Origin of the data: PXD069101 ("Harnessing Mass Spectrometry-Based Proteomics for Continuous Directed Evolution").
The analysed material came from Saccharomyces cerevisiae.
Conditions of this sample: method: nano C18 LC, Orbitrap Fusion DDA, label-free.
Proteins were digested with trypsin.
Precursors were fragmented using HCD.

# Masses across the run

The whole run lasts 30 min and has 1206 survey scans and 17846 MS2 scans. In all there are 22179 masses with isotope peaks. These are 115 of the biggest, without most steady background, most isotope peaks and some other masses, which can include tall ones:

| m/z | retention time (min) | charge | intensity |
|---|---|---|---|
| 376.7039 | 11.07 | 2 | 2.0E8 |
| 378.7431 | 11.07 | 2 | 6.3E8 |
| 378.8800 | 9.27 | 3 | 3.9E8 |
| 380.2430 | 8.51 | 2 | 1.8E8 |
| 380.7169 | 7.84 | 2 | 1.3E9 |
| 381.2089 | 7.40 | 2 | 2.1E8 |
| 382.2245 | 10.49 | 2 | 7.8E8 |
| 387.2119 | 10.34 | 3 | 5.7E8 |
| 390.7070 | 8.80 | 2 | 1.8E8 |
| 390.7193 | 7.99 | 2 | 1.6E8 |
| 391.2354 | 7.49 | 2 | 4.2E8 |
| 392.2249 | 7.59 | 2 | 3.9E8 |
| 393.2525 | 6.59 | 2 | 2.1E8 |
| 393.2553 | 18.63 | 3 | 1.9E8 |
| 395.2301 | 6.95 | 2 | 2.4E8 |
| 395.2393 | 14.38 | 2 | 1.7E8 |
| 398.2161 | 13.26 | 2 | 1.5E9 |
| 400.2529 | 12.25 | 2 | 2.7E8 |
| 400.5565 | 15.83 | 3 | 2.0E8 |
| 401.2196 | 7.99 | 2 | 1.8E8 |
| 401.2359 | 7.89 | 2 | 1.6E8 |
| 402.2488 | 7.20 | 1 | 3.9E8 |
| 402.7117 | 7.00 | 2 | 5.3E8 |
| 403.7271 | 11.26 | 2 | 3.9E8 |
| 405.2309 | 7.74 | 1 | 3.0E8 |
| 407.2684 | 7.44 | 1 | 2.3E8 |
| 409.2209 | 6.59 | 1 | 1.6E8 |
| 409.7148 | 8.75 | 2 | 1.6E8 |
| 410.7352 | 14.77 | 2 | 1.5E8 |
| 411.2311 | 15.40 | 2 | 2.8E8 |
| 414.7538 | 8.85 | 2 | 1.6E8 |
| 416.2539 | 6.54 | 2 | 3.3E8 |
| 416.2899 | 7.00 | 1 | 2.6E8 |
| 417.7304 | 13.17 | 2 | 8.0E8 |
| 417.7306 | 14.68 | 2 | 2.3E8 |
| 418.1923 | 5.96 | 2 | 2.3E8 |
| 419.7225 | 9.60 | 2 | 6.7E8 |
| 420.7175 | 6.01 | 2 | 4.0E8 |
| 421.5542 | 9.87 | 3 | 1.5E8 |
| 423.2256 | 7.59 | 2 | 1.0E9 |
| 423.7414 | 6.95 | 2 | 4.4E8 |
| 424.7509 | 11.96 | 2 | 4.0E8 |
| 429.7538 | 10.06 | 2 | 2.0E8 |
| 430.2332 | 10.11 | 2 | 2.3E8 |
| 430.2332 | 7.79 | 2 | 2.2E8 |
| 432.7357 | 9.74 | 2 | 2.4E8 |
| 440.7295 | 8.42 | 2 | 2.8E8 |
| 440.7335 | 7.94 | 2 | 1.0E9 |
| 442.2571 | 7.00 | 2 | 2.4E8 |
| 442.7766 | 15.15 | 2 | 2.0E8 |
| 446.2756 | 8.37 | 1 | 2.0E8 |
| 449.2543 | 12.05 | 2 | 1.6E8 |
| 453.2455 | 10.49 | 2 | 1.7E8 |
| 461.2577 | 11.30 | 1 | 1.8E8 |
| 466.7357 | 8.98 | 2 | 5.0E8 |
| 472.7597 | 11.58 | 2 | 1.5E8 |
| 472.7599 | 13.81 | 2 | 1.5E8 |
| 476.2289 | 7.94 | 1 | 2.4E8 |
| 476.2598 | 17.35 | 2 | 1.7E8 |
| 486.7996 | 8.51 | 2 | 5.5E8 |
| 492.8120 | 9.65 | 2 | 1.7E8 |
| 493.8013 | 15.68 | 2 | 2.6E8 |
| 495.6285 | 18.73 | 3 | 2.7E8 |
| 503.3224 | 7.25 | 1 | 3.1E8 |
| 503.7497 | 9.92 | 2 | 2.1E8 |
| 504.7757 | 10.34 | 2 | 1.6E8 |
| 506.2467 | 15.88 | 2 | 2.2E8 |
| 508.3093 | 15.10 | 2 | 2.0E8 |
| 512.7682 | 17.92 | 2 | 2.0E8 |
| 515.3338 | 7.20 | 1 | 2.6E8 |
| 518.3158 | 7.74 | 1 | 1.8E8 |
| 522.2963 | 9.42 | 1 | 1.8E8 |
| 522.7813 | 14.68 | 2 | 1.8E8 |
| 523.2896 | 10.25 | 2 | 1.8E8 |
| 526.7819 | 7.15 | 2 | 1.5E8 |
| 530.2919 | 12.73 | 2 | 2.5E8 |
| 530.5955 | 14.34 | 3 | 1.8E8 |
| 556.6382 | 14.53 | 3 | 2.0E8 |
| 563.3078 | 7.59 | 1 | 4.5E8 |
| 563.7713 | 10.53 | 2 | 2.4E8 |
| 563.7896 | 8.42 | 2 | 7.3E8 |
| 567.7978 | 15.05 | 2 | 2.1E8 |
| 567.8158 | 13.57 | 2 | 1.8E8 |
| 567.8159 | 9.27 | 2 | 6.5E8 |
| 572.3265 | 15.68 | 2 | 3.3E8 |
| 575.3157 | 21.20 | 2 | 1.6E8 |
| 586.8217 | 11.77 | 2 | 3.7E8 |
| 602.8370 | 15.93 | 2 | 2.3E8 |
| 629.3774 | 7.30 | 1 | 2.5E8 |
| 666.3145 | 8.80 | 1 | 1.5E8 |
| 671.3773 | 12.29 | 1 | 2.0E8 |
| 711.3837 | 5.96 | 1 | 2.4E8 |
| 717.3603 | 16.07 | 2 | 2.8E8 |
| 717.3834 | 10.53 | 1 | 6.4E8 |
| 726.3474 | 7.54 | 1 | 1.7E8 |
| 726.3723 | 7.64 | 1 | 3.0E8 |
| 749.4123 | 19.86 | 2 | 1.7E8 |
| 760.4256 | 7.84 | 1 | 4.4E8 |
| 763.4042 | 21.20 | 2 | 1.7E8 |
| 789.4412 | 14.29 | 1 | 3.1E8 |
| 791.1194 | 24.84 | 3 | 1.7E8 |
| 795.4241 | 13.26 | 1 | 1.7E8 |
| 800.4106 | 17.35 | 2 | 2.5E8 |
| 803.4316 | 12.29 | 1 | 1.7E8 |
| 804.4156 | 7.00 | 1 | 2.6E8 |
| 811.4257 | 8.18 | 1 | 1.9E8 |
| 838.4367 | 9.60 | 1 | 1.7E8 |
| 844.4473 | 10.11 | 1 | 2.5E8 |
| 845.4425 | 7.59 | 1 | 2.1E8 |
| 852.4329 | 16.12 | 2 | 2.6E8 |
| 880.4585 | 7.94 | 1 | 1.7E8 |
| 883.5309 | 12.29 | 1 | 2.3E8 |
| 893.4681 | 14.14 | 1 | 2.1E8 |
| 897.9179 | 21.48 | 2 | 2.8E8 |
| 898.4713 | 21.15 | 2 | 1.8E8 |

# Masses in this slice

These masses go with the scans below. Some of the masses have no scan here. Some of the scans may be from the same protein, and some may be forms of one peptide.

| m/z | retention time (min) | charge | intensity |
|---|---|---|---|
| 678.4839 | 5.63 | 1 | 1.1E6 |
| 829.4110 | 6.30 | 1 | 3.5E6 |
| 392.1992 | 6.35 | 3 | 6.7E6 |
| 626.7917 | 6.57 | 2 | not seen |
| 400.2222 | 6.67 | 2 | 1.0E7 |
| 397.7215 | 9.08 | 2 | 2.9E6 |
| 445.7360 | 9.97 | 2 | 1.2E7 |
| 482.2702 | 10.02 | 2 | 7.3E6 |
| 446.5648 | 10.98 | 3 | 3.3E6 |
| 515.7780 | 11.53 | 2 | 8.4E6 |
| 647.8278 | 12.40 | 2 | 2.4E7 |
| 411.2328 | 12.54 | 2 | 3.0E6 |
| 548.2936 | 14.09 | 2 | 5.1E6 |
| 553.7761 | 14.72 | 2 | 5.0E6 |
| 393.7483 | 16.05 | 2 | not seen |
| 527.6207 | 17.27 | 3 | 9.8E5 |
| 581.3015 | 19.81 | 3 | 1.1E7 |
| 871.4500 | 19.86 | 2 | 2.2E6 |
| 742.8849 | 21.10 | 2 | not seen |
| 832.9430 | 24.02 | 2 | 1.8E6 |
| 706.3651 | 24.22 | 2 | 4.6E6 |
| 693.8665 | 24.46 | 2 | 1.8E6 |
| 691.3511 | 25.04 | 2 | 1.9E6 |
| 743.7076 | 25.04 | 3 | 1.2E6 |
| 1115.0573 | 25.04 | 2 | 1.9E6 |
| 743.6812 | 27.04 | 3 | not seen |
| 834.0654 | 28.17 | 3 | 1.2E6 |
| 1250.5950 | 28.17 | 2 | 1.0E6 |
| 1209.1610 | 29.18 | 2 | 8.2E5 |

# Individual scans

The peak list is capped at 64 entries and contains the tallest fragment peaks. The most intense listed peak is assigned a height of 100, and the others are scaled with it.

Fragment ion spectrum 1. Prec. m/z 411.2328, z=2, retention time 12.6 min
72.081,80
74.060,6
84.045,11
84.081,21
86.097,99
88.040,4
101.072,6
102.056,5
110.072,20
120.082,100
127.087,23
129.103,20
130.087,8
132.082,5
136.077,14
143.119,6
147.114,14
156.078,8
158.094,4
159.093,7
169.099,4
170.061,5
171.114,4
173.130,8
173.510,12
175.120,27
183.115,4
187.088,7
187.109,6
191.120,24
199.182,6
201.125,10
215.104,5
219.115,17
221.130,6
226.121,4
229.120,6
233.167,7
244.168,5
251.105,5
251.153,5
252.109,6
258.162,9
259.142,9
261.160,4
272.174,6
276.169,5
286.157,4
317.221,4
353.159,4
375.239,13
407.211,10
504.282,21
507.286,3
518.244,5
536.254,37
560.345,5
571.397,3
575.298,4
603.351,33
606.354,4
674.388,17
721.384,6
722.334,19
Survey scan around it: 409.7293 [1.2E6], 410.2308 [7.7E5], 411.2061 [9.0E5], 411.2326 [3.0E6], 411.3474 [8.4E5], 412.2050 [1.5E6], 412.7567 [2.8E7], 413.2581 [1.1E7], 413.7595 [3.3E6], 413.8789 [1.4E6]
First choice: FAVEVTR [near certain]
Protein: tRNA acetyltransferase TAN1 (TAN1, P53072)
Assignments: immonium F = 120.08; immonium V = 72.08; y5 = 603.35; y1 = 175.12; a2 = 191.12; y4 = 504.28; b2 = 219.12; y6 = 674.39; y3 = 375.24; immonium E-H2O = 84.05; internal VT = 201.13; y2-NH3 = 259.14; internal VT-CO = 173.13; internal AV-CO = 143.12; internal VE = 229.12; immonium T = 74.06; y2 = 276.17; immonium E = 102.06; y1-NH3 = 158.09; internal VT-H2O = 183.12; internal AV = 171.11

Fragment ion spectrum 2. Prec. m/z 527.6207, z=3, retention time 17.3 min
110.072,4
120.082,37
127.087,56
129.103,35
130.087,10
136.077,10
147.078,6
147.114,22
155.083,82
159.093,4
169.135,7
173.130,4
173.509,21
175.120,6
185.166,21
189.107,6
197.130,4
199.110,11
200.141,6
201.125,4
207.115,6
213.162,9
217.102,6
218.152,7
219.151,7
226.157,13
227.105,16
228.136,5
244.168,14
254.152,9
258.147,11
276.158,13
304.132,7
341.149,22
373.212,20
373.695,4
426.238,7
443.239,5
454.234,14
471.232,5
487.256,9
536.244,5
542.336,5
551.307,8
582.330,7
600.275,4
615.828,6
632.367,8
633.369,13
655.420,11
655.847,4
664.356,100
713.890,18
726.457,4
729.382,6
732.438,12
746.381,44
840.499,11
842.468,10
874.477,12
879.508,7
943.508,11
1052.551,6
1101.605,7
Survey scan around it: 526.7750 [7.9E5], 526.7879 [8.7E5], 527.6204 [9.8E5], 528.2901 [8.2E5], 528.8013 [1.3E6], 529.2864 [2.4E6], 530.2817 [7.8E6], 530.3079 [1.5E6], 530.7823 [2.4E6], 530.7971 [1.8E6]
First choice: GPVPENLKPLMEEK [near certain]
Protein: Elongation factor G, mitochondrial (MEF1, P25039)
Assignments: y11^2+ = 664.36; b2 = 155.08; a2 = 127.09; y6 = 746.38; y1-H2O = 129.10; internal PEN = 341.15; y1 = 147.11; y12^2+ = 713.89; internal PE = 227.11; internal PENL = 454.23; y2 = 276.16; a3 = 226.16; y7 = 874.48; y2-H2O = 258.15; internal PE-CO = 199.11; y1-NH3 = 130.09; b3 = 254.15; y9^2+ = 551.31; internal PV-CO = 169.14; y9 = 1101.61; internal PENLK = 582.33; internal NL-CO = 200.14; y10^2+ = 615.83; y11^3+ = 443.24; y4 = 536.24; internal PLME = 471.23; internal NL = 228.14; internal PLMEE = 600.28; y11-NH3^2+ = 655.85; internal PV = 197.13; y6^2+ = 373.70

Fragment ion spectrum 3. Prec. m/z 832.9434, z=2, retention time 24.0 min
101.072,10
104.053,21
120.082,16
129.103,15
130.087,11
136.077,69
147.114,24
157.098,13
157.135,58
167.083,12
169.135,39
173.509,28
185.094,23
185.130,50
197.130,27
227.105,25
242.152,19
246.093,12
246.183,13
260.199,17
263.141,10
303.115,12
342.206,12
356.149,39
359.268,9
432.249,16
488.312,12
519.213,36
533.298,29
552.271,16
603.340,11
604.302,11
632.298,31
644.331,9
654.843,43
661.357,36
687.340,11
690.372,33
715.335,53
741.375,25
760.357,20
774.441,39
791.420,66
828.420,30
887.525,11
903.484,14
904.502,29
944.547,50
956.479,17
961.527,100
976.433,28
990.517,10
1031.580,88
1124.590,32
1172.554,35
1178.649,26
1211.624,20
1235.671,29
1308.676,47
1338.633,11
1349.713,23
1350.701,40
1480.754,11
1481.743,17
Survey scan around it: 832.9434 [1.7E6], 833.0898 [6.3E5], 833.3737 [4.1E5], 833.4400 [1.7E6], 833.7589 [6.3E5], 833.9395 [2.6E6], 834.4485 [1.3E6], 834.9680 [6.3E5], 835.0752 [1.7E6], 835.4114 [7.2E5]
First choice: AIMNGFSGLIQTGEVK [near certain]
Protein: ATP-dependent 6-phosphofructokinase subunit alpha (PFK1, P16861)
Assignments: y10 = 1031.58; a2 = 157.14; y9 = 944.55; b2 = 185.13; y7 = 774.44; y6 = 661.36; y12 = 1235.67; y5 = 533.30; y11 = 1178.65; y1 = 147.11; y13 = 1349.71; immonium M = 104.05; b8-H2O = 760.36; immonium F = 120.08; y4 = 432.25; y1-H2O = 129.10; y2 = 246.18; internal MNG = 303.12; y1-NH3 = 130.09; y8 = 887.53; y14 = 1480.75; immonium Q = 101.07; y6-NH3 = 644.33

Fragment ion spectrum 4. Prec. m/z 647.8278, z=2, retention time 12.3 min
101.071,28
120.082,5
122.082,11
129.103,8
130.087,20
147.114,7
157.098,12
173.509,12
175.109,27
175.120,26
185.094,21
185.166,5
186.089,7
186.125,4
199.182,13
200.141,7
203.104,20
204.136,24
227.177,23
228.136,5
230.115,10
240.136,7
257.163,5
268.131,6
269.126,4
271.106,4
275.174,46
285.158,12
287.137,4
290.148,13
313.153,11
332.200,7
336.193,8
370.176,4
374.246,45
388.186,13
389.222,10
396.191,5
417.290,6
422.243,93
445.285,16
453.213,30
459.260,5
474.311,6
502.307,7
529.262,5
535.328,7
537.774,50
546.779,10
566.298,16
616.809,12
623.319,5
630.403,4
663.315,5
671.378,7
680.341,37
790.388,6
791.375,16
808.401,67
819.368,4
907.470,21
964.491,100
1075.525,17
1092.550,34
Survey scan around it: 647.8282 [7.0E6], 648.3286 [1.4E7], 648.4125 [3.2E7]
First choice: TTQGVQNLYDR [near certain]
Protein: Methylenetetrahydrofolate reductase 2 (MET13, P53128)
Assignments: y8 = 964.49; y6 = 808.40; y9-H2O^2+ = 537.77; y5 = 680.34; y9 = 1092.55; y3 = 453.21; immonium Q = 101.07; a2 = 175.11; y1 = 175.12; y7 = 907.47; b2-H2O = 185.09; b2 = 203.10; y9-NH3 = 1075.53; y4 = 566.30; y6-NH3 = 791.38; y2 = 290.15; b4 = 388.19; internal QGV = 285.16; internal GV = 157.10; b3-H2O = 313.15; internal TQ = 230.12; y9^2+ = 546.78; internal GV-CO = 129.10; internal VQ-CO = 200.14; internal QG = 186.09; y6-H2O = 790.39; internal VQ = 228.14; y6-NH3^2+ = 396.19; y5-NH3 = 663.32; internal TQG-H2O = 269.13; b4-H2O = 370.18; internal TQG = 287.14

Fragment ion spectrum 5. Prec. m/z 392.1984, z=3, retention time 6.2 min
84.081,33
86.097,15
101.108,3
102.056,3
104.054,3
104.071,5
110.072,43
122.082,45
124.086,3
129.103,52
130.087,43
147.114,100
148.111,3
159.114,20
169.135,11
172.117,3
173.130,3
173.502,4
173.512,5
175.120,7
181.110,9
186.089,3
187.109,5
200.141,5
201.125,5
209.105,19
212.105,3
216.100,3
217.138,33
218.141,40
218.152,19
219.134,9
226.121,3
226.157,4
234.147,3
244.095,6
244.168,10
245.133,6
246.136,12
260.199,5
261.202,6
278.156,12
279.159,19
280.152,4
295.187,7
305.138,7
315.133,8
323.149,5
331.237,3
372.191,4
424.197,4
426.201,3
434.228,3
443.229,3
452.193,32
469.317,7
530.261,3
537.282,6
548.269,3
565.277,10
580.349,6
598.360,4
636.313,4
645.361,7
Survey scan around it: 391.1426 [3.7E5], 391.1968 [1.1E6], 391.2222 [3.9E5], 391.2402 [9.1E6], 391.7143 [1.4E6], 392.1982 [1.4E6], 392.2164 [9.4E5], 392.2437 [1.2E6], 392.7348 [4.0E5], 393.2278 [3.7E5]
First choice: KNEASPNTDAK [near certain]
Protein: ATP-dependent 6-phosphofructokinase subunit alpha (PFK1, P16861)
Assignments: y1 = 147.11; y1-H2O = 129.10; y1-NH3 = 130.09; immonium K-NH3 = 84.08; y2 = 218.15; y4-NH3^2+ = 209.11; internal NEA = 315.13; y2-H2O = 200.14; y2-NH3 = 201.13; b3 = 372.19; y5 = 548.27; b5 = 530.26; y4 = 434.23; b4 = 443.23; immonium E = 102.06; a1 = 101.11; b4-NH3 = 426.20; b2-NH3 = 226.12
Probable co-eluting peptide: HANELAK (2+, m/z 391.71): b3 = 323.15; y3 = 331.24; b4 = 452.19; b5 = 565.28; b6 = 636.31; y6 = 645.36

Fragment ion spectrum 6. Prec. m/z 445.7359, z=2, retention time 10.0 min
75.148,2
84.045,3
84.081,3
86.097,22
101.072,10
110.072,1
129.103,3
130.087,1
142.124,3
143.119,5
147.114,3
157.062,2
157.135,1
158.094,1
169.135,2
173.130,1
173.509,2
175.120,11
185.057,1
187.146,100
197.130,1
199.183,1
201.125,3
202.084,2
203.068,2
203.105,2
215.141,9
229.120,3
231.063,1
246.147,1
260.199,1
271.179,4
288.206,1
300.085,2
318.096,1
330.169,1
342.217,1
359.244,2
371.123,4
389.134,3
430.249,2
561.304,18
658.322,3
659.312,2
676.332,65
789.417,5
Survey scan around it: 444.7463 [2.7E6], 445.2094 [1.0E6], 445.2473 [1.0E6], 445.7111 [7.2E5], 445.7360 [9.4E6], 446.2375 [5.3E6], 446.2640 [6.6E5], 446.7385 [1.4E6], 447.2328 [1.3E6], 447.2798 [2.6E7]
First choice: TLDDSAIR [near certain]
Protein: Adenylosuccinate lyase (ADE13, Q05911)
Assignments: a2 = 187.15; y6 = 676.33; immonium L/I = 86.10; y5 = 561.30; y1 = 175.12; b2 = 215.14; y7 = 789.42; y2-NH3 = 271.18; internal DDSA = 389.13; internal LD-CO = 201.13; internal LD = 229.12; y6-H2O = 658.32; y3 = 359.24; y6-NH3 = 659.31; internal DS = 203.07; internal DDS-H2O = 300.09; y1-NH3 = 158.09; internal DDS = 318.10; y2 = 288.21; internal DS-H2O = 185.06; y3-NH3 = 342.22; internal DD = 231.06; b2-H2O = 197.13; b3 = 330.17

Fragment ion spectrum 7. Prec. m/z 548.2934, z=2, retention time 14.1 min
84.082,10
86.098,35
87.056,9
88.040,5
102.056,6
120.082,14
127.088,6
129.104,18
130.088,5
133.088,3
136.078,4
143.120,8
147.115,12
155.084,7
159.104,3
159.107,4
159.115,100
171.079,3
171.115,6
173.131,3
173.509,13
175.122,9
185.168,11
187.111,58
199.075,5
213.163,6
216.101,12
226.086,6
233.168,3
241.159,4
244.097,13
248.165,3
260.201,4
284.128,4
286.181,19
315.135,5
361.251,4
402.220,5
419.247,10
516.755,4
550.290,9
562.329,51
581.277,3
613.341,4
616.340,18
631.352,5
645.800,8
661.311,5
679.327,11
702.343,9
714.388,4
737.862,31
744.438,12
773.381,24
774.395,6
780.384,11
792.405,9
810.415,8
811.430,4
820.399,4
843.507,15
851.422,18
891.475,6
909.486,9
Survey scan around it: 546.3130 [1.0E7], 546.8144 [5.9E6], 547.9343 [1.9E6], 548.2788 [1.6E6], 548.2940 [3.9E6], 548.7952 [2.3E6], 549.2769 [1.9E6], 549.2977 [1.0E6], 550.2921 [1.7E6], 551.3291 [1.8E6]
First choice: not identified

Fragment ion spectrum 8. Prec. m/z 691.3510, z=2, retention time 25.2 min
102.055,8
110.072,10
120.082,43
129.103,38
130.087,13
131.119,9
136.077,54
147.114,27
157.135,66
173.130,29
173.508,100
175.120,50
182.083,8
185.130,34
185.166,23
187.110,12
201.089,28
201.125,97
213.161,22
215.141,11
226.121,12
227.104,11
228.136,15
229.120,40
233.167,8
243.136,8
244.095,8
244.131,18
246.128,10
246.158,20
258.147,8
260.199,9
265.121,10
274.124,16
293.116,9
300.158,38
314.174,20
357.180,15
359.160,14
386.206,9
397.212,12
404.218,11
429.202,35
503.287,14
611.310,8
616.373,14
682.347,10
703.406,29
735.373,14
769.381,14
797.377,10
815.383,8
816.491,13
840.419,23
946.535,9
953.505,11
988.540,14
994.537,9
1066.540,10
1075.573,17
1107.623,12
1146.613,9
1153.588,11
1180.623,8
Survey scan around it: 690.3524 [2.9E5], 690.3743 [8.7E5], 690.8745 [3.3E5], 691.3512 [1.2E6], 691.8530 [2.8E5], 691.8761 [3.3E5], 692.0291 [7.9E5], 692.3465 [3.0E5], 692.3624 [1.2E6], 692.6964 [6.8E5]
First choice: DIAEIASAVDKYS [near certain]
Protein: Homocysteine S-methyltransferase 1 (MHT1, Q12525)
Assignments: a2 = 201.13; immonium Y = 136.08; b2 = 229.12; b3 = 300.16; b4 = 429.20; y8 = 840.42; internal IAE = 314.17; y7 = 769.38; y3 = 397.21; y11 = 1153.59; y9 = 953.51; y6 = 682.35; internal SAV = 258.15; immonium E = 102.06; y5 = 611.31

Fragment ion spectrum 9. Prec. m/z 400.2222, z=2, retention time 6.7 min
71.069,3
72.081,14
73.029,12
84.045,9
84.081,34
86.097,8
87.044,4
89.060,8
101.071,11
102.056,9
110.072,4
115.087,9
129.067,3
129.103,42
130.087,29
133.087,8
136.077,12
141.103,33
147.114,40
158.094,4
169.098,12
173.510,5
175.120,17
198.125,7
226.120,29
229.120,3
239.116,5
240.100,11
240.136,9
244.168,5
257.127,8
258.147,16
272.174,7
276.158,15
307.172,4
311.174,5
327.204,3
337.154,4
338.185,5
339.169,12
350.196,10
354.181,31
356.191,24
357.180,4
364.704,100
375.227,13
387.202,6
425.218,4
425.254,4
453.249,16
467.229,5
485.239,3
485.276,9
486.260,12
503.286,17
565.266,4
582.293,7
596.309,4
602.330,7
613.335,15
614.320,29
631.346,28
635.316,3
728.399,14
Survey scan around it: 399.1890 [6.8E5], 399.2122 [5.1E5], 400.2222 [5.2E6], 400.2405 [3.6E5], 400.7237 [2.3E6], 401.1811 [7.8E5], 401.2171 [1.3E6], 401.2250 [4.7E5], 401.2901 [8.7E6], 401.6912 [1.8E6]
First choice: APQQVEK [near certain]
Protein: Adenylosuccinate lyase (ADE13, Q05911)
Assignments: y6^2+ = 364.70; y1-H2O = 129.10; y1 = 147.11; immonium K-NH3 = 84.08; a2 = 141.10; internal PQQ = 354.18; y1-NH3 = 130.09; y5-NH3 = 614.32; internal PQ = 226.12; y5 = 631.35; y6-NH3^2+ = 356.19; y4 = 503.29; internal PQQV = 453.25; y2-H2O = 258.15; y5-H2O = 613.34; y2 = 276.16; immonium V = 72.08; y6 = 728.40; y3 = 375.23; internal QVE-H2O = 339.17; y4-NH3 = 486.26; b2 = 169.10; immonium Q = 101.07; immonium E-H2O = 84.05; immonium E = 102.06; y4-H2O = 485.28; internal QQ = 257.13; internal PQ-CO = 198.13; internal PQQVE = 582.29; internal QVE = 357.18; y5-H2O^2+ = 307.17; b4 = 425.22; b6-H2O = 635.32; internal VE = 229.12; internal QQVE = 485.24

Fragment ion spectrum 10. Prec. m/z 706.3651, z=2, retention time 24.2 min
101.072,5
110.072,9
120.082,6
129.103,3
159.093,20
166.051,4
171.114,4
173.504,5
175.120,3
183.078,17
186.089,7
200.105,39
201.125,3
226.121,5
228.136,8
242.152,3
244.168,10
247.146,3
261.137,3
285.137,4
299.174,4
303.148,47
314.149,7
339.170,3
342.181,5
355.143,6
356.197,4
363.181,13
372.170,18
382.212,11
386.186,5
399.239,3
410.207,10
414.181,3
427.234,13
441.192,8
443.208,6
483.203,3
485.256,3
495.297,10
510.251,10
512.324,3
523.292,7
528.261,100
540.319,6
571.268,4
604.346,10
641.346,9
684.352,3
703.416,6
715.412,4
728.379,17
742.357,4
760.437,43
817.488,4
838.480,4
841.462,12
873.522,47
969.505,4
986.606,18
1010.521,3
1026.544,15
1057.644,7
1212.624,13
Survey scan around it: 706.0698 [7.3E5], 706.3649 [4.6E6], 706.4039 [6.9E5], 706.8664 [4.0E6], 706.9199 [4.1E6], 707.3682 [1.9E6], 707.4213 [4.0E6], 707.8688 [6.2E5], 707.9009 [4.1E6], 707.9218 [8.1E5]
First choice: AQWGQISIPQHF [near certain]
Protein: Methylenetetrahydrofolate reductase 2 (MET13, P53128)
Assignments: y4 = 528.26; y2 = 303.15; b2 = 200.11; immonium W = 159.09; internal QWG = 372.17; b2-NH3 = 183.08; y6 = 728.38; y9 = 1026.54; y10 = 1212.62; internal PQH = 363.18; y7 = 841.46; y4-H2O = 510.25; immonium H = 110.07; y5 = 641.35; internal GQ = 186.09; b4 = 443.21; immonium F = 120.08; b3 = 386.19; immonium Q = 101.07; internal PQ = 226.12; internal GQI = 299.17; y2-H2O = 285.14; b5 = 571.27; internal WGQI = 485.26; b6 = 684.35; internal QI = 242.15; internal IS = 201.13; y3-NH3 = 414.18

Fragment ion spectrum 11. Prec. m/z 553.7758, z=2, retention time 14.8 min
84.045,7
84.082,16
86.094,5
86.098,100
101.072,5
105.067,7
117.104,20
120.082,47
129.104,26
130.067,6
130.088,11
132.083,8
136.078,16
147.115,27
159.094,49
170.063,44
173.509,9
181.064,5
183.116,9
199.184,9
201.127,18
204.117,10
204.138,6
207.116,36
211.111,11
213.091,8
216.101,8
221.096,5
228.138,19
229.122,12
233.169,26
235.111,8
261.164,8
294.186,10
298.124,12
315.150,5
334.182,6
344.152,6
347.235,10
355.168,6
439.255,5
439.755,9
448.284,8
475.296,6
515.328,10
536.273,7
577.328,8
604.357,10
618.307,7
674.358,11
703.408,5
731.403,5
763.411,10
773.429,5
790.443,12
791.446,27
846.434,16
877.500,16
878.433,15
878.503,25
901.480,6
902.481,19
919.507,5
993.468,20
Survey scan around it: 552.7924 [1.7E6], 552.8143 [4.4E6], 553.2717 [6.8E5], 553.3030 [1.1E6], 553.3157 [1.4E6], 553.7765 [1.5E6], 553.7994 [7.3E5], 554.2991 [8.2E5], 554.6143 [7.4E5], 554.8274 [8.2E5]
First choice: LDDWETTVK [near certain]
Protein: Homocysteine S-methyltransferase 1 (MHT1, Q12525)
Assignments: immonium L/I = 86.10; immonium W = 159.09; y1 = 147.12; y1-H2O = 129.10; y8 = 993.47; a2 = 201.13; immonium K-NH3 = 84.08; y7 = 878.43; b2 = 229.12; b2-H2O = 211.11; y1-NH3 = 130.09; y3 = 347.24; y6 = 763.41; y5 = 577.33; y4 = 448.28; immonium E-H2O = 84.05; b3 = 344.15

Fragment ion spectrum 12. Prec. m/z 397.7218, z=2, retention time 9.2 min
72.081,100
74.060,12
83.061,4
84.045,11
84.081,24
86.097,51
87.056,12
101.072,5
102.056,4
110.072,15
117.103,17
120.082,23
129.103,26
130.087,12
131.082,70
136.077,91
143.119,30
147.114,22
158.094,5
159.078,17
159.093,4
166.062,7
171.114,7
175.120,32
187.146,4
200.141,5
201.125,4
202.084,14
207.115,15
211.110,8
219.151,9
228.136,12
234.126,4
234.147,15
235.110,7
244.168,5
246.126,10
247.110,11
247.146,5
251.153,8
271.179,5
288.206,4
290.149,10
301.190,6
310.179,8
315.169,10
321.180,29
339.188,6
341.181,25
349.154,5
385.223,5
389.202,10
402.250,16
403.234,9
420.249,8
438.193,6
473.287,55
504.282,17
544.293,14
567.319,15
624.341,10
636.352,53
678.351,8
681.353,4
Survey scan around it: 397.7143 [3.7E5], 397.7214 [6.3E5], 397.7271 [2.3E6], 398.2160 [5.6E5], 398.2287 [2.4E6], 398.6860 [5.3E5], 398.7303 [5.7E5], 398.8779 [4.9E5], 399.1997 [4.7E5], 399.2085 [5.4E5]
First choice: IHGWGPK [very likely]
Protein: Methylenetetrahydrofolate reductase 2 (MET13, P53128)
Assignments: immonium L/I = 86.10; y1-H2O = 129.10; y6^2+ = 341.18; immonium K-NH3 = 84.08; y1 = 147.11; immonium H = 110.07; y5 = 544.29; y1-NH3 = 130.09; b2 = 251.15; y3 = 301.19; y2 = 244.17; y6 = 681.35; immonium W = 159.09

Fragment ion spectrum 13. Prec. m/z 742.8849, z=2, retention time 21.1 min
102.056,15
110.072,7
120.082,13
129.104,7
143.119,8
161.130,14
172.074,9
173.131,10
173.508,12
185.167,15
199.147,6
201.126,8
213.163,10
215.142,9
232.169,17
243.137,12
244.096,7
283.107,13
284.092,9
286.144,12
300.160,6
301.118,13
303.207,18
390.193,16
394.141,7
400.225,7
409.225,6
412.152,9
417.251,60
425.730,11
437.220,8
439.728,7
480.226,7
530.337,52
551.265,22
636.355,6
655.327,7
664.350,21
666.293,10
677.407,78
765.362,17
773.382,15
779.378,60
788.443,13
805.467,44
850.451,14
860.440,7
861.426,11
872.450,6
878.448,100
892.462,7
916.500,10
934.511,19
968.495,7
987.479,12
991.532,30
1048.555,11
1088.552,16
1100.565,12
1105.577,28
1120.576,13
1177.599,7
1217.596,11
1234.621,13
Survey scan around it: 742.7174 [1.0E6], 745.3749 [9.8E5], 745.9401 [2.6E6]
First choice: GDLVLDVGCGVGGPAR [very likely]
Protein: Sterol 24-C-methyltransferase ERG6 (ERG6, P25087)
Assignments: y9 = 773.38; b3 = 286.14; y12 = 1100.57; y11 = 987.48; y10 = 872.45

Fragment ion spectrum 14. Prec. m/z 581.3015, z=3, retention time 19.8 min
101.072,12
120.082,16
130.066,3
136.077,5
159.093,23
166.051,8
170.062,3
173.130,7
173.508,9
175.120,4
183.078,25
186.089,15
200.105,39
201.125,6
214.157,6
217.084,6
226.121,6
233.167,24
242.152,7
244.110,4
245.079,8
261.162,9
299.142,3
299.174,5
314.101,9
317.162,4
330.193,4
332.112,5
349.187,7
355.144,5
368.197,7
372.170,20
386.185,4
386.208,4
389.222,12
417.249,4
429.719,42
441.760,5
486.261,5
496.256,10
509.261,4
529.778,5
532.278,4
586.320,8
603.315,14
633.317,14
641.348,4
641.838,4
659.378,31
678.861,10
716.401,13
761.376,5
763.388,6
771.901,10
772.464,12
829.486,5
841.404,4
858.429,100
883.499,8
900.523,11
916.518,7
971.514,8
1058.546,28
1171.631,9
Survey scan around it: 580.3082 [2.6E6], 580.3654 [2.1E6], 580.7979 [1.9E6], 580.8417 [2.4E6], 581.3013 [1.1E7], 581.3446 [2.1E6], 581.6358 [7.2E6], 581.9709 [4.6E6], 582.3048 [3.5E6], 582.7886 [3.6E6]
Relative to scan 10, this peptide measures about 330.17 Da heavier. The peaks in common include scan 10's b2 and b3. Moved by the same mass: scan 10's y2 to 633.32 (y5 here), y4 to 858.43 (y7 here), y5 to 971.51 (y8 here), y6 to 1058.55 (y9 here), y7 to 1171.63 (y10 here).
First choice: AQWGQISIPQHFSSR [near certain]
Protein: Methylenetetrahydrofolate reductase 2 (MET13, P53128)
Assignments: y7 = 858.43; y7^2+ = 429.72; b2 = 200.11; y9 = 1058.55; b2-NH3 = 183.08; immonium W = 159.09; internal QWG = 372.17; immonium F = 120.08; internal GQ = 186.09; y5 = 633.32; immonium Q = 101.07; y12^2+ = 678.86; y4 = 496.26; y13^2+ = 771.90; y10 = 1171.63; y8 = 971.51; y10^2+ = 586.32; internal IS-CO = 173.13; internal QI = 242.15; y3 = 349.19; internal QI-CO = 214.16; internal IS = 201.13; y13-NH3^2+ = 763.39; internal PQ = 226.12; internal GQI = 299.17; y6 = 761.38; y9^2+ = 529.78; y8^2+ = 486.26; y1 = 175.12; y11-NH3^2+ = 641.84; y5^2+ = 317.16; internal WG = 244.11; y11-H2O^2+ = 641.35; b3 = 386.19; y7-NH3 = 841.40; internal GQIS = 386.21

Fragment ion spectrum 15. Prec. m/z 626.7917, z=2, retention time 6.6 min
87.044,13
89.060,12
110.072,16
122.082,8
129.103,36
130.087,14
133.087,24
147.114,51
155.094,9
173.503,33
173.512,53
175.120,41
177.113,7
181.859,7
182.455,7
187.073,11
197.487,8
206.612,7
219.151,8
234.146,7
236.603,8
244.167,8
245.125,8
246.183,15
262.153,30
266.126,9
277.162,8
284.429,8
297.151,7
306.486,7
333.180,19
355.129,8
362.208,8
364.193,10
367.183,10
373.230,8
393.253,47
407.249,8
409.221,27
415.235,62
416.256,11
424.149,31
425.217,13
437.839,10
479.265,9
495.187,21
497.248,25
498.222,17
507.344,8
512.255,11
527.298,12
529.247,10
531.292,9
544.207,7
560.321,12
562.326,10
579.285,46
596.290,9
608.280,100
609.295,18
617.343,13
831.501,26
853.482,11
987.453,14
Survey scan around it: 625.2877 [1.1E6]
First choice: none found

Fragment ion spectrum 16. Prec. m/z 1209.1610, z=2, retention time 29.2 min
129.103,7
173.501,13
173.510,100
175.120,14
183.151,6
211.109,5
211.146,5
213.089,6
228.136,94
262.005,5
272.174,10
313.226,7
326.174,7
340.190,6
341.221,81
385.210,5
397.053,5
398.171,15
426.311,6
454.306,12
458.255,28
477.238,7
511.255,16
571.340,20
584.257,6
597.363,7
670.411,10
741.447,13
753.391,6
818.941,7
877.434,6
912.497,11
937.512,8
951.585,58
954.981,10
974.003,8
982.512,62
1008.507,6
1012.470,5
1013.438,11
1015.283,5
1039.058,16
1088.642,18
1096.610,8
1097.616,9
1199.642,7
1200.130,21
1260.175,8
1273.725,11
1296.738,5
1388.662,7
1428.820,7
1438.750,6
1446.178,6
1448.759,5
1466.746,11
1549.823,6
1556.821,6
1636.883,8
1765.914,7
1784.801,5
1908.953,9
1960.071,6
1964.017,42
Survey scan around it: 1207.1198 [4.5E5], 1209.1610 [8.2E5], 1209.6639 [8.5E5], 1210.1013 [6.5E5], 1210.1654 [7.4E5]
First choice: LNILPTESEFNAHPLAVLPWR [near certain]
Protein: Methylenetetrahydrofolate reductase 2 (MET13, P53128)
Assignments: b2 = 228.14; b3 = 341.22; y17^2+ = 982.51; y8 = 951.59; y17 = 1964.02; y3 = 458.26; y4 = 571.34; y9 = 1088.64; y18^2+ = 1039.06; y1 = 175.12; y6 = 741.45; b4 = 454.31; b13 = 1466.75; y11 = 1273.73; y5 = 670.41; y14 = 1636.88; y17-NH3^2+ = 974.00; y15 = 1765.91; y14^2+ = 818.94; a3 = 313.23; internal LP-CO = 183.15; a13 = 1438.75; b18 = 1960.07; a4 = 426.31; b2-NH3 = 211.11; internal LP = 211.15

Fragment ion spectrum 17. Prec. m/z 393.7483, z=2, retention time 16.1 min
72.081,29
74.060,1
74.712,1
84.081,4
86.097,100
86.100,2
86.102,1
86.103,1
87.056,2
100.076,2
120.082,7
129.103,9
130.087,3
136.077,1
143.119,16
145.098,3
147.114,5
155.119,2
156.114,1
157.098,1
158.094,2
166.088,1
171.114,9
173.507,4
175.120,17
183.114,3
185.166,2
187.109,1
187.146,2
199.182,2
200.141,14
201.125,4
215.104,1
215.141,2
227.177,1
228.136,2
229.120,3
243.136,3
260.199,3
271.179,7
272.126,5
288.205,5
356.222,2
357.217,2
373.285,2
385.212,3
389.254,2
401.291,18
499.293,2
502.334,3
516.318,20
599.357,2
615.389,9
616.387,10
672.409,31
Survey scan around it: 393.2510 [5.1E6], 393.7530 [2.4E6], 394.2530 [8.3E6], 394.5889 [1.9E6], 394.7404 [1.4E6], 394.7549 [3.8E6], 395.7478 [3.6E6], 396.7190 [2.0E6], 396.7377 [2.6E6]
First choice: GLNLTLR [near certain]
Protein: Fatty acid synthase subunit beta (FAS1, P07149)
Assignments: immonium L/I = 86.10; y1 = 175.12; a2 = 143.12; internal LN-CO = 200.14; y5 = 616.39; b2 = 171.11; y2-NH3 = 271.18; y2 = 288.21; y4 = 502.33; y3 = 389.25; internal LN = 228.14; y1-NH3 = 158.09; y5-NH3 = 599.36; internal LT-CO = 187.15; internal LT = 215.14; immonium N = 87.06; b5 = 499.29; immonium T = 74.06

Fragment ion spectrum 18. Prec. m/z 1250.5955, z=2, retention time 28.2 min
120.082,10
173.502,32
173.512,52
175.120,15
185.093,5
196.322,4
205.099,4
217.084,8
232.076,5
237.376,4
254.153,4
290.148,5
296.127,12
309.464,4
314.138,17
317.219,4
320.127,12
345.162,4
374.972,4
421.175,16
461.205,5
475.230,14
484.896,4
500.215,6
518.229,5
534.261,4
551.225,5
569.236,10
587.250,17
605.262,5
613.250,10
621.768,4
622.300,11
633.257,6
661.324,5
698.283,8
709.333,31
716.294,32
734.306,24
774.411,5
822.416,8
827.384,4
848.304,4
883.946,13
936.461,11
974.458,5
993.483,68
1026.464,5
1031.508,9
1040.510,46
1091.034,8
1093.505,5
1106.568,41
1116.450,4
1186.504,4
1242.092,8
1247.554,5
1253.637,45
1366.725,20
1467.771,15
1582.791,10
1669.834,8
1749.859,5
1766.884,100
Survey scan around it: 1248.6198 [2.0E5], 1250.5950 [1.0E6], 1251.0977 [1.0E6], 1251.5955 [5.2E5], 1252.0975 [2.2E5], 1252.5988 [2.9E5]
First choice: FGDTPSEPSDTLFLGNLSFNADR [near certain]
Protein: Nuclear localization sequence-binding protein (NSR1, P27476)
Assignments: y16 = 1766.88; y9 = 993.48; y19^2+ = 1040.51; y11 = 1253.64; y10 = 1106.57; b7-H2O = 716.29; y6 = 709.33; b7 = 734.31; y12 = 1366.73; b6-H2O = 587.25; internal DTP = 314.14; b4 = 421.18; y1 = 175.12; y13 = 1467.77; y4 = 475.23; y16^2+ = 883.95; b3 = 320.13; internal DTP-H2O = 296.13; y8 = 936.46; y5 = 622.30; internal PSEPSD = 613.25; y14 = 1582.79; immonium F = 120.08; y19-H2O^2+ = 1031.51; y7 = 822.42; y15 = 1669.83; precursor-NH3^2+ = 1242.09; internal DT = 217.08; y20^2+ = 1091.03; b5-H2O = 500.22; internal PSDTLF = 661.32; y2 = 290.15; b6 = 605.26; b5 = 518.23; internal PS = 185.09; y16-NH3 = 1749.86; b12 = 1247.55; b11-H2O = 1116.45; b2 = 205.10

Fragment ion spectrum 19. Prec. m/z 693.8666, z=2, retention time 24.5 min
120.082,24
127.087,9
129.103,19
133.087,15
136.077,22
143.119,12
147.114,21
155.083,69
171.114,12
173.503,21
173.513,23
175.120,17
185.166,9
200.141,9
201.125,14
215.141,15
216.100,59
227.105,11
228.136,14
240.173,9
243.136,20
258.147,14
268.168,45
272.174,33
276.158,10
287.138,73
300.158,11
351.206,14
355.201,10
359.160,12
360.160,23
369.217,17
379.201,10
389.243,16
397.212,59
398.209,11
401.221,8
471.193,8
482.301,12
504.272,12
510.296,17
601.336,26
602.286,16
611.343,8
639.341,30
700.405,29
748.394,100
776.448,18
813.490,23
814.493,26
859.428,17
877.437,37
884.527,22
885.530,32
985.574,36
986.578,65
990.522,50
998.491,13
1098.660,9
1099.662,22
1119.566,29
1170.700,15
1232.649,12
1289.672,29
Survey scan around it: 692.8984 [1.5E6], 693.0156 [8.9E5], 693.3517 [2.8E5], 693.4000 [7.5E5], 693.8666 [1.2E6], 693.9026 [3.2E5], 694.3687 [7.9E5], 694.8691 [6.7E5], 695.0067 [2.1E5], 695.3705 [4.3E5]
First choice: PGLELEPFDLEK [near certain]
Protein: Pyruvate carboxylase 2 (PYC2, P32327) (or a close relative)
Assignments: y6 = 748.39; b2 = 155.08; b4 = 397.21; y8 = 990.52; b3 = 268.17; y7 = 877.44; b6 = 639.34; y11 = 1289.67; y9 = 1119.57; immonium F = 120.08; internal PFD = 360.16; y1 = 147.11; internal LE = 243.14; y1-H2O = 129.10; a4 = 369.22; y7-H2O = 859.43; b5 = 510.30; internal PFDLE = 602.29; y3 = 389.24; internal LE-CO = 215.14; y2-H2O = 258.15; b9 = 998.49; internal GL-CO = 143.12; a5 = 482.30; y4 = 504.27; y10 = 1232.65; internal GL = 171.11; internal GLE = 300.16; internal EP = 227.11; b4-H2O = 379.20; y2 = 276.16; a3 = 240.17; a2 = 127.09; a6 = 611.34

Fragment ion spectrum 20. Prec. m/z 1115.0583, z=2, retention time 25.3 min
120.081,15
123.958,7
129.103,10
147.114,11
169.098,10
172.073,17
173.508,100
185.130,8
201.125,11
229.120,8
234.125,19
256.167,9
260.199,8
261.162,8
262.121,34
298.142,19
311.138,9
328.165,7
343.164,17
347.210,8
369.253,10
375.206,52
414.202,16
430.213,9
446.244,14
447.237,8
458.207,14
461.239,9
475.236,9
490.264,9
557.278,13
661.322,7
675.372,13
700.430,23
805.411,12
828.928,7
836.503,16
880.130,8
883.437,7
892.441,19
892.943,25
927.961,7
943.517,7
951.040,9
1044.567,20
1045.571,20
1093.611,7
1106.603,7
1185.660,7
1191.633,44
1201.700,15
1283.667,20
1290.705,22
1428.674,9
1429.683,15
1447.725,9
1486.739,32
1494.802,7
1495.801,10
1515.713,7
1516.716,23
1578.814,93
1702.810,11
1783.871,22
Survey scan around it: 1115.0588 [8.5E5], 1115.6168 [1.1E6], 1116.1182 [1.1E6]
First choice: NFLAPAEPDEEIEVTIEQGK [very likely]
Protein: Pyruvate carboxylase 2 (PYC2, P32327)
Assignments: b3 = 375.21; b2 = 262.12; y13 = 1486.74; y16^2+ isotope = 892.94; y16 = 1783.87; internal PAE = 298.14; y16^2+ = 892.44; a2 = 234.13; immonium F = 120.08; b4 = 446.24; y6 = 675.37; y1 = 147.11; y1-H2O = 129.10; y4 = 461.24; a3 = 347.21; y17^2+ = 927.96; y16-H2O^2+ = 883.44

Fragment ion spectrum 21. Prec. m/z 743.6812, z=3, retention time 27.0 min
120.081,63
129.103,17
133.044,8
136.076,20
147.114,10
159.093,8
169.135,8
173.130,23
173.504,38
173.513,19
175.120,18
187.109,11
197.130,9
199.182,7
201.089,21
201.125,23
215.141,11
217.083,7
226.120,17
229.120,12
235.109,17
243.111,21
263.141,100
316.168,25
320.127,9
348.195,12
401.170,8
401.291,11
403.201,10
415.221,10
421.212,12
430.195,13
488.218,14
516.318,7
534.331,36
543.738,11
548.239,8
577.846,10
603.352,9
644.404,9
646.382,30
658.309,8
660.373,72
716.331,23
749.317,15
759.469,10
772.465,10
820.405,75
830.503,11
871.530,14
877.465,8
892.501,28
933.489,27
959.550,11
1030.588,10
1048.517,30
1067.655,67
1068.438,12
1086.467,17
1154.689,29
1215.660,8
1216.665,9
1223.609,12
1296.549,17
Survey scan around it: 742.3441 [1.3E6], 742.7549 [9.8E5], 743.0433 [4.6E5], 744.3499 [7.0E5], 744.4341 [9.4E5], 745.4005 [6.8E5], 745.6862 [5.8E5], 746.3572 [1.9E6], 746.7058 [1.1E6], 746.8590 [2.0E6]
First choice: FGDSSSPAFGDLDLC[+57.0215]GSDLIR [near certain]
Protein: Methylenetetrahydrofolate reductase 2 (MET13, P53128)
Assignments: y7 = 820.41; y6 = 660.37; immonium F = 120.08; y9 = 1048.52; y8 = 933.49; internal PAF = 316.17; y1 = 175.12; b13 = 1296.55; b8 = 749.32; internal PAFGD = 488.22; b11 = 1068.44; y3 = 401.29; internal SPAF = 403.20; b3 = 320.13; y5 = 603.35; internal GDLD = 401.17; immonium C(cam) = 133.04; y4 = 516.32

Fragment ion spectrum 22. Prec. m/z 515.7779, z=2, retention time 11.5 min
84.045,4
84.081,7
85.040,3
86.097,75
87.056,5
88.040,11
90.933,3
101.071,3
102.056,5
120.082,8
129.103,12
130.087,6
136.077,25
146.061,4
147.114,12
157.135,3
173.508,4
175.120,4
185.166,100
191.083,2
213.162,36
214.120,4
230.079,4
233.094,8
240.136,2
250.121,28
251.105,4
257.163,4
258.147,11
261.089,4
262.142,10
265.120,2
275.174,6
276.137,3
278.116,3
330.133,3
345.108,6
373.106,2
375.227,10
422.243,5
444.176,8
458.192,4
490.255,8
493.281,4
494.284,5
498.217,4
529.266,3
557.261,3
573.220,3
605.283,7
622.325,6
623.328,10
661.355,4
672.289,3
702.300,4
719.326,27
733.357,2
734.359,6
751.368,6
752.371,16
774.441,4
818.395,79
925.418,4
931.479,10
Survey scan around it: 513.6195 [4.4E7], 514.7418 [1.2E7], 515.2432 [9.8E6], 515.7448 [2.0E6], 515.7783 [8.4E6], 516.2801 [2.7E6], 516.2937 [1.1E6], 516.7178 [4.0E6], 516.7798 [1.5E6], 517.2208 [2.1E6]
First choice: VIVNDDLDK [near certain]
Protein: Guanylate kinase (GUK1, P15454)
Assignments: a2 = 185.17; y7 = 818.40; immonium L/I = 86.10; b2 = 213.16; y6 = 719.33; y1 = 147.11; y1-H2O = 129.10; immonium D = 88.04; y8 = 931.48; y3 = 375.23; y2 = 262.14; internal VNDD = 444.18; y4 = 490.26; immonium K-NH3 = 84.08; y5 = 605.28; internal NDD = 345.11; y1-NH3 = 130.09; immonium N = 87.06; internal NDDL = 458.19; internal VN = 214.12; internal ND = 230.08; y6-NH3 = 702.30
Probable co-eluting peptide: NYEEAFQK (2+, m/z 514.74): y2 = 275.17; b2 = 278.12; y3 = 422.24; y4 = 493.28; y5 = 622.33; y6 = 751.37

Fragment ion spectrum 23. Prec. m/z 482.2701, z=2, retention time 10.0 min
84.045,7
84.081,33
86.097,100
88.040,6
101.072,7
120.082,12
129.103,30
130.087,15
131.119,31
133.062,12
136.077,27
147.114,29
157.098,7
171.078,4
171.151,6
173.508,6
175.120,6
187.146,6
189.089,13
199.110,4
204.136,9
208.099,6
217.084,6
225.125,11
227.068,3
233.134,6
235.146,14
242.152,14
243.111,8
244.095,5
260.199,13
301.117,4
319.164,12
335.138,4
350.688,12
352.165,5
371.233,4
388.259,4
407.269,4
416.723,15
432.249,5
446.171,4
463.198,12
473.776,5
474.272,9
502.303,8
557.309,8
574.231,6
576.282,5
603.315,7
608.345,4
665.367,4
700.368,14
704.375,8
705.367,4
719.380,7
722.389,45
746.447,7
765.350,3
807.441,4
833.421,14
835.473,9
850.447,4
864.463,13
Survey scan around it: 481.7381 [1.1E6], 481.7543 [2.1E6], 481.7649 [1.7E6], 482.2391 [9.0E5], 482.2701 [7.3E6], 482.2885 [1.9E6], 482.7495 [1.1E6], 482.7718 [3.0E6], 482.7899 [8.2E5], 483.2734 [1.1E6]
First choice: LQGYNQIK [near certain]
Protein: Oxysterol-binding protein homolog 4 (KES1, P35844)
Assignments: immonium L/I = 86.10; y6 = 722.39; immonium K-NH3 = 84.08; y1-H2O = 129.10; y1 = 147.11; immonium Y = 136.08; y1-NH3 = 130.09; y7-NH3 = 833.42; b2 = 242.15; y2 = 260.20; internal QGYN = 463.20; b2-NH3 = 225.13; internal NQ = 243.11; y4 = 502.30; immonium Q = 101.07; immonium Q-NH3 = 84.05; b5 = 576.28; y7 = 850.45; internal GYN = 335.14; y3 = 388.26; y5 = 665.37; y6-NH3 = 705.37; y3-NH3 = 371.23

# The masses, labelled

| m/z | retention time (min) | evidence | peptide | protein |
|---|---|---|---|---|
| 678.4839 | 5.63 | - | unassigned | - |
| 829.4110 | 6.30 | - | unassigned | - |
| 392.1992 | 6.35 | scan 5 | KNEASPNTDAK | PFK1 |
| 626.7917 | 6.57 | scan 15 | unassigned | - |
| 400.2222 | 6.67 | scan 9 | APQQVEK | ADE13 |
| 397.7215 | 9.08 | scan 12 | IHGWGPK | MET13 |
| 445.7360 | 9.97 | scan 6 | TLDDSAIR | ADE13 |
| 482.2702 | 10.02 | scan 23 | LQGYNQIK | KES1 |
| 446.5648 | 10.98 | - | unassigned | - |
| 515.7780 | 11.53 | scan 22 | VIVNDDLDK | GUK1 |
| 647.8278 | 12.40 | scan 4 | TTQGVQNLYDR | MET13 |
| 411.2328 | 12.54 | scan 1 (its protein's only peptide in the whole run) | FAVEVTR | TAN1 (rests on one peptide) |
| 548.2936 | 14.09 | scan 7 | unassigned | - |
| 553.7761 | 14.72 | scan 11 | LDDWETTVK | MHT1 |
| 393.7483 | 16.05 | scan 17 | GLNLTLR | FAS1 |
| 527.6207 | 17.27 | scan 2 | GPVPENLKPLMEEK | MEF1 |
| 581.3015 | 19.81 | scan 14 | AQWGQISIPQHFSSR | MET13 |
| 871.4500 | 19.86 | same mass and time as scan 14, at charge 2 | AQWGQISIPQHFSSR | MET13 |
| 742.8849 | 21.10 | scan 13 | GDLVLDVGCGVGGPAR | ERG6 |
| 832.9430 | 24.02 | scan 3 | AIMNGFSGLIQTGEVK | PFK1 |
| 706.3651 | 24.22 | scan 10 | AQWGQISIPQHF | MET13 |
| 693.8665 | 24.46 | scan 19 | PGLELEPFDLEK | PYC2 (or a close relative) |
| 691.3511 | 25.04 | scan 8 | DIAEIASAVDKYS | MHT1 |
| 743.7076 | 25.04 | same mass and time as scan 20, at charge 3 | NFLAPAEPDEEIEVTIEQGK | PYC2 |
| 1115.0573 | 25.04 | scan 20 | NFLAPAEPDEEIEVTIEQGK | PYC2 |
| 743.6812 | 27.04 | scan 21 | FGDSSSPAFGDLDLC[+57.0215]GSDLIR | MET13 |
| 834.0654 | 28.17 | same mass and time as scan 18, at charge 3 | FGDTPSEPSDTLFLGNLSFNADR | NSR1 |
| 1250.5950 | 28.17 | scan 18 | FGDTPSEPSDTLFLGNLSFNADR | NSR1 |
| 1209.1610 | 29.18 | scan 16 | LNILPTESEFNAHPLAVLPWR | MET13 |

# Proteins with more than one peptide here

- Scans 3 and 5: 2 peptides of ATP-dependent 6-phosphofructokinase subunit alpha (PFK1, P16861). These scans cover residues 628-643 and 891-901 of its 987 residues.
- Scans 4, 10, 12, 14, 16 and 21: 6 peptides of Methylenetetrahydrofolate reductase 2 (MET13, P53128). These scans cover residues 28-38, 230-244, 297-317, 358-378 and 456-462 of its 600 residues.
- Scans 6 and 9: 2 peptides of Adenylosuccinate lyase (ADE13, Q05911). These scans cover residues 327-334 and 450-456 of its 482 residues.
- Scans 8 and 11: 2 peptides of Homocysteine S-methyltransferase 1 (MHT1, Q12525). These scans cover residues 284-292 and 312-324 of its 324 residues.
- Scans 19 and 20: 2 peptides of Pyruvate carboxylase 2 (PYC2, P32327). These scans cover residues 970-981 and 1028-1047 of its 1180 residues. 1 of the peptides could also come from a close relative.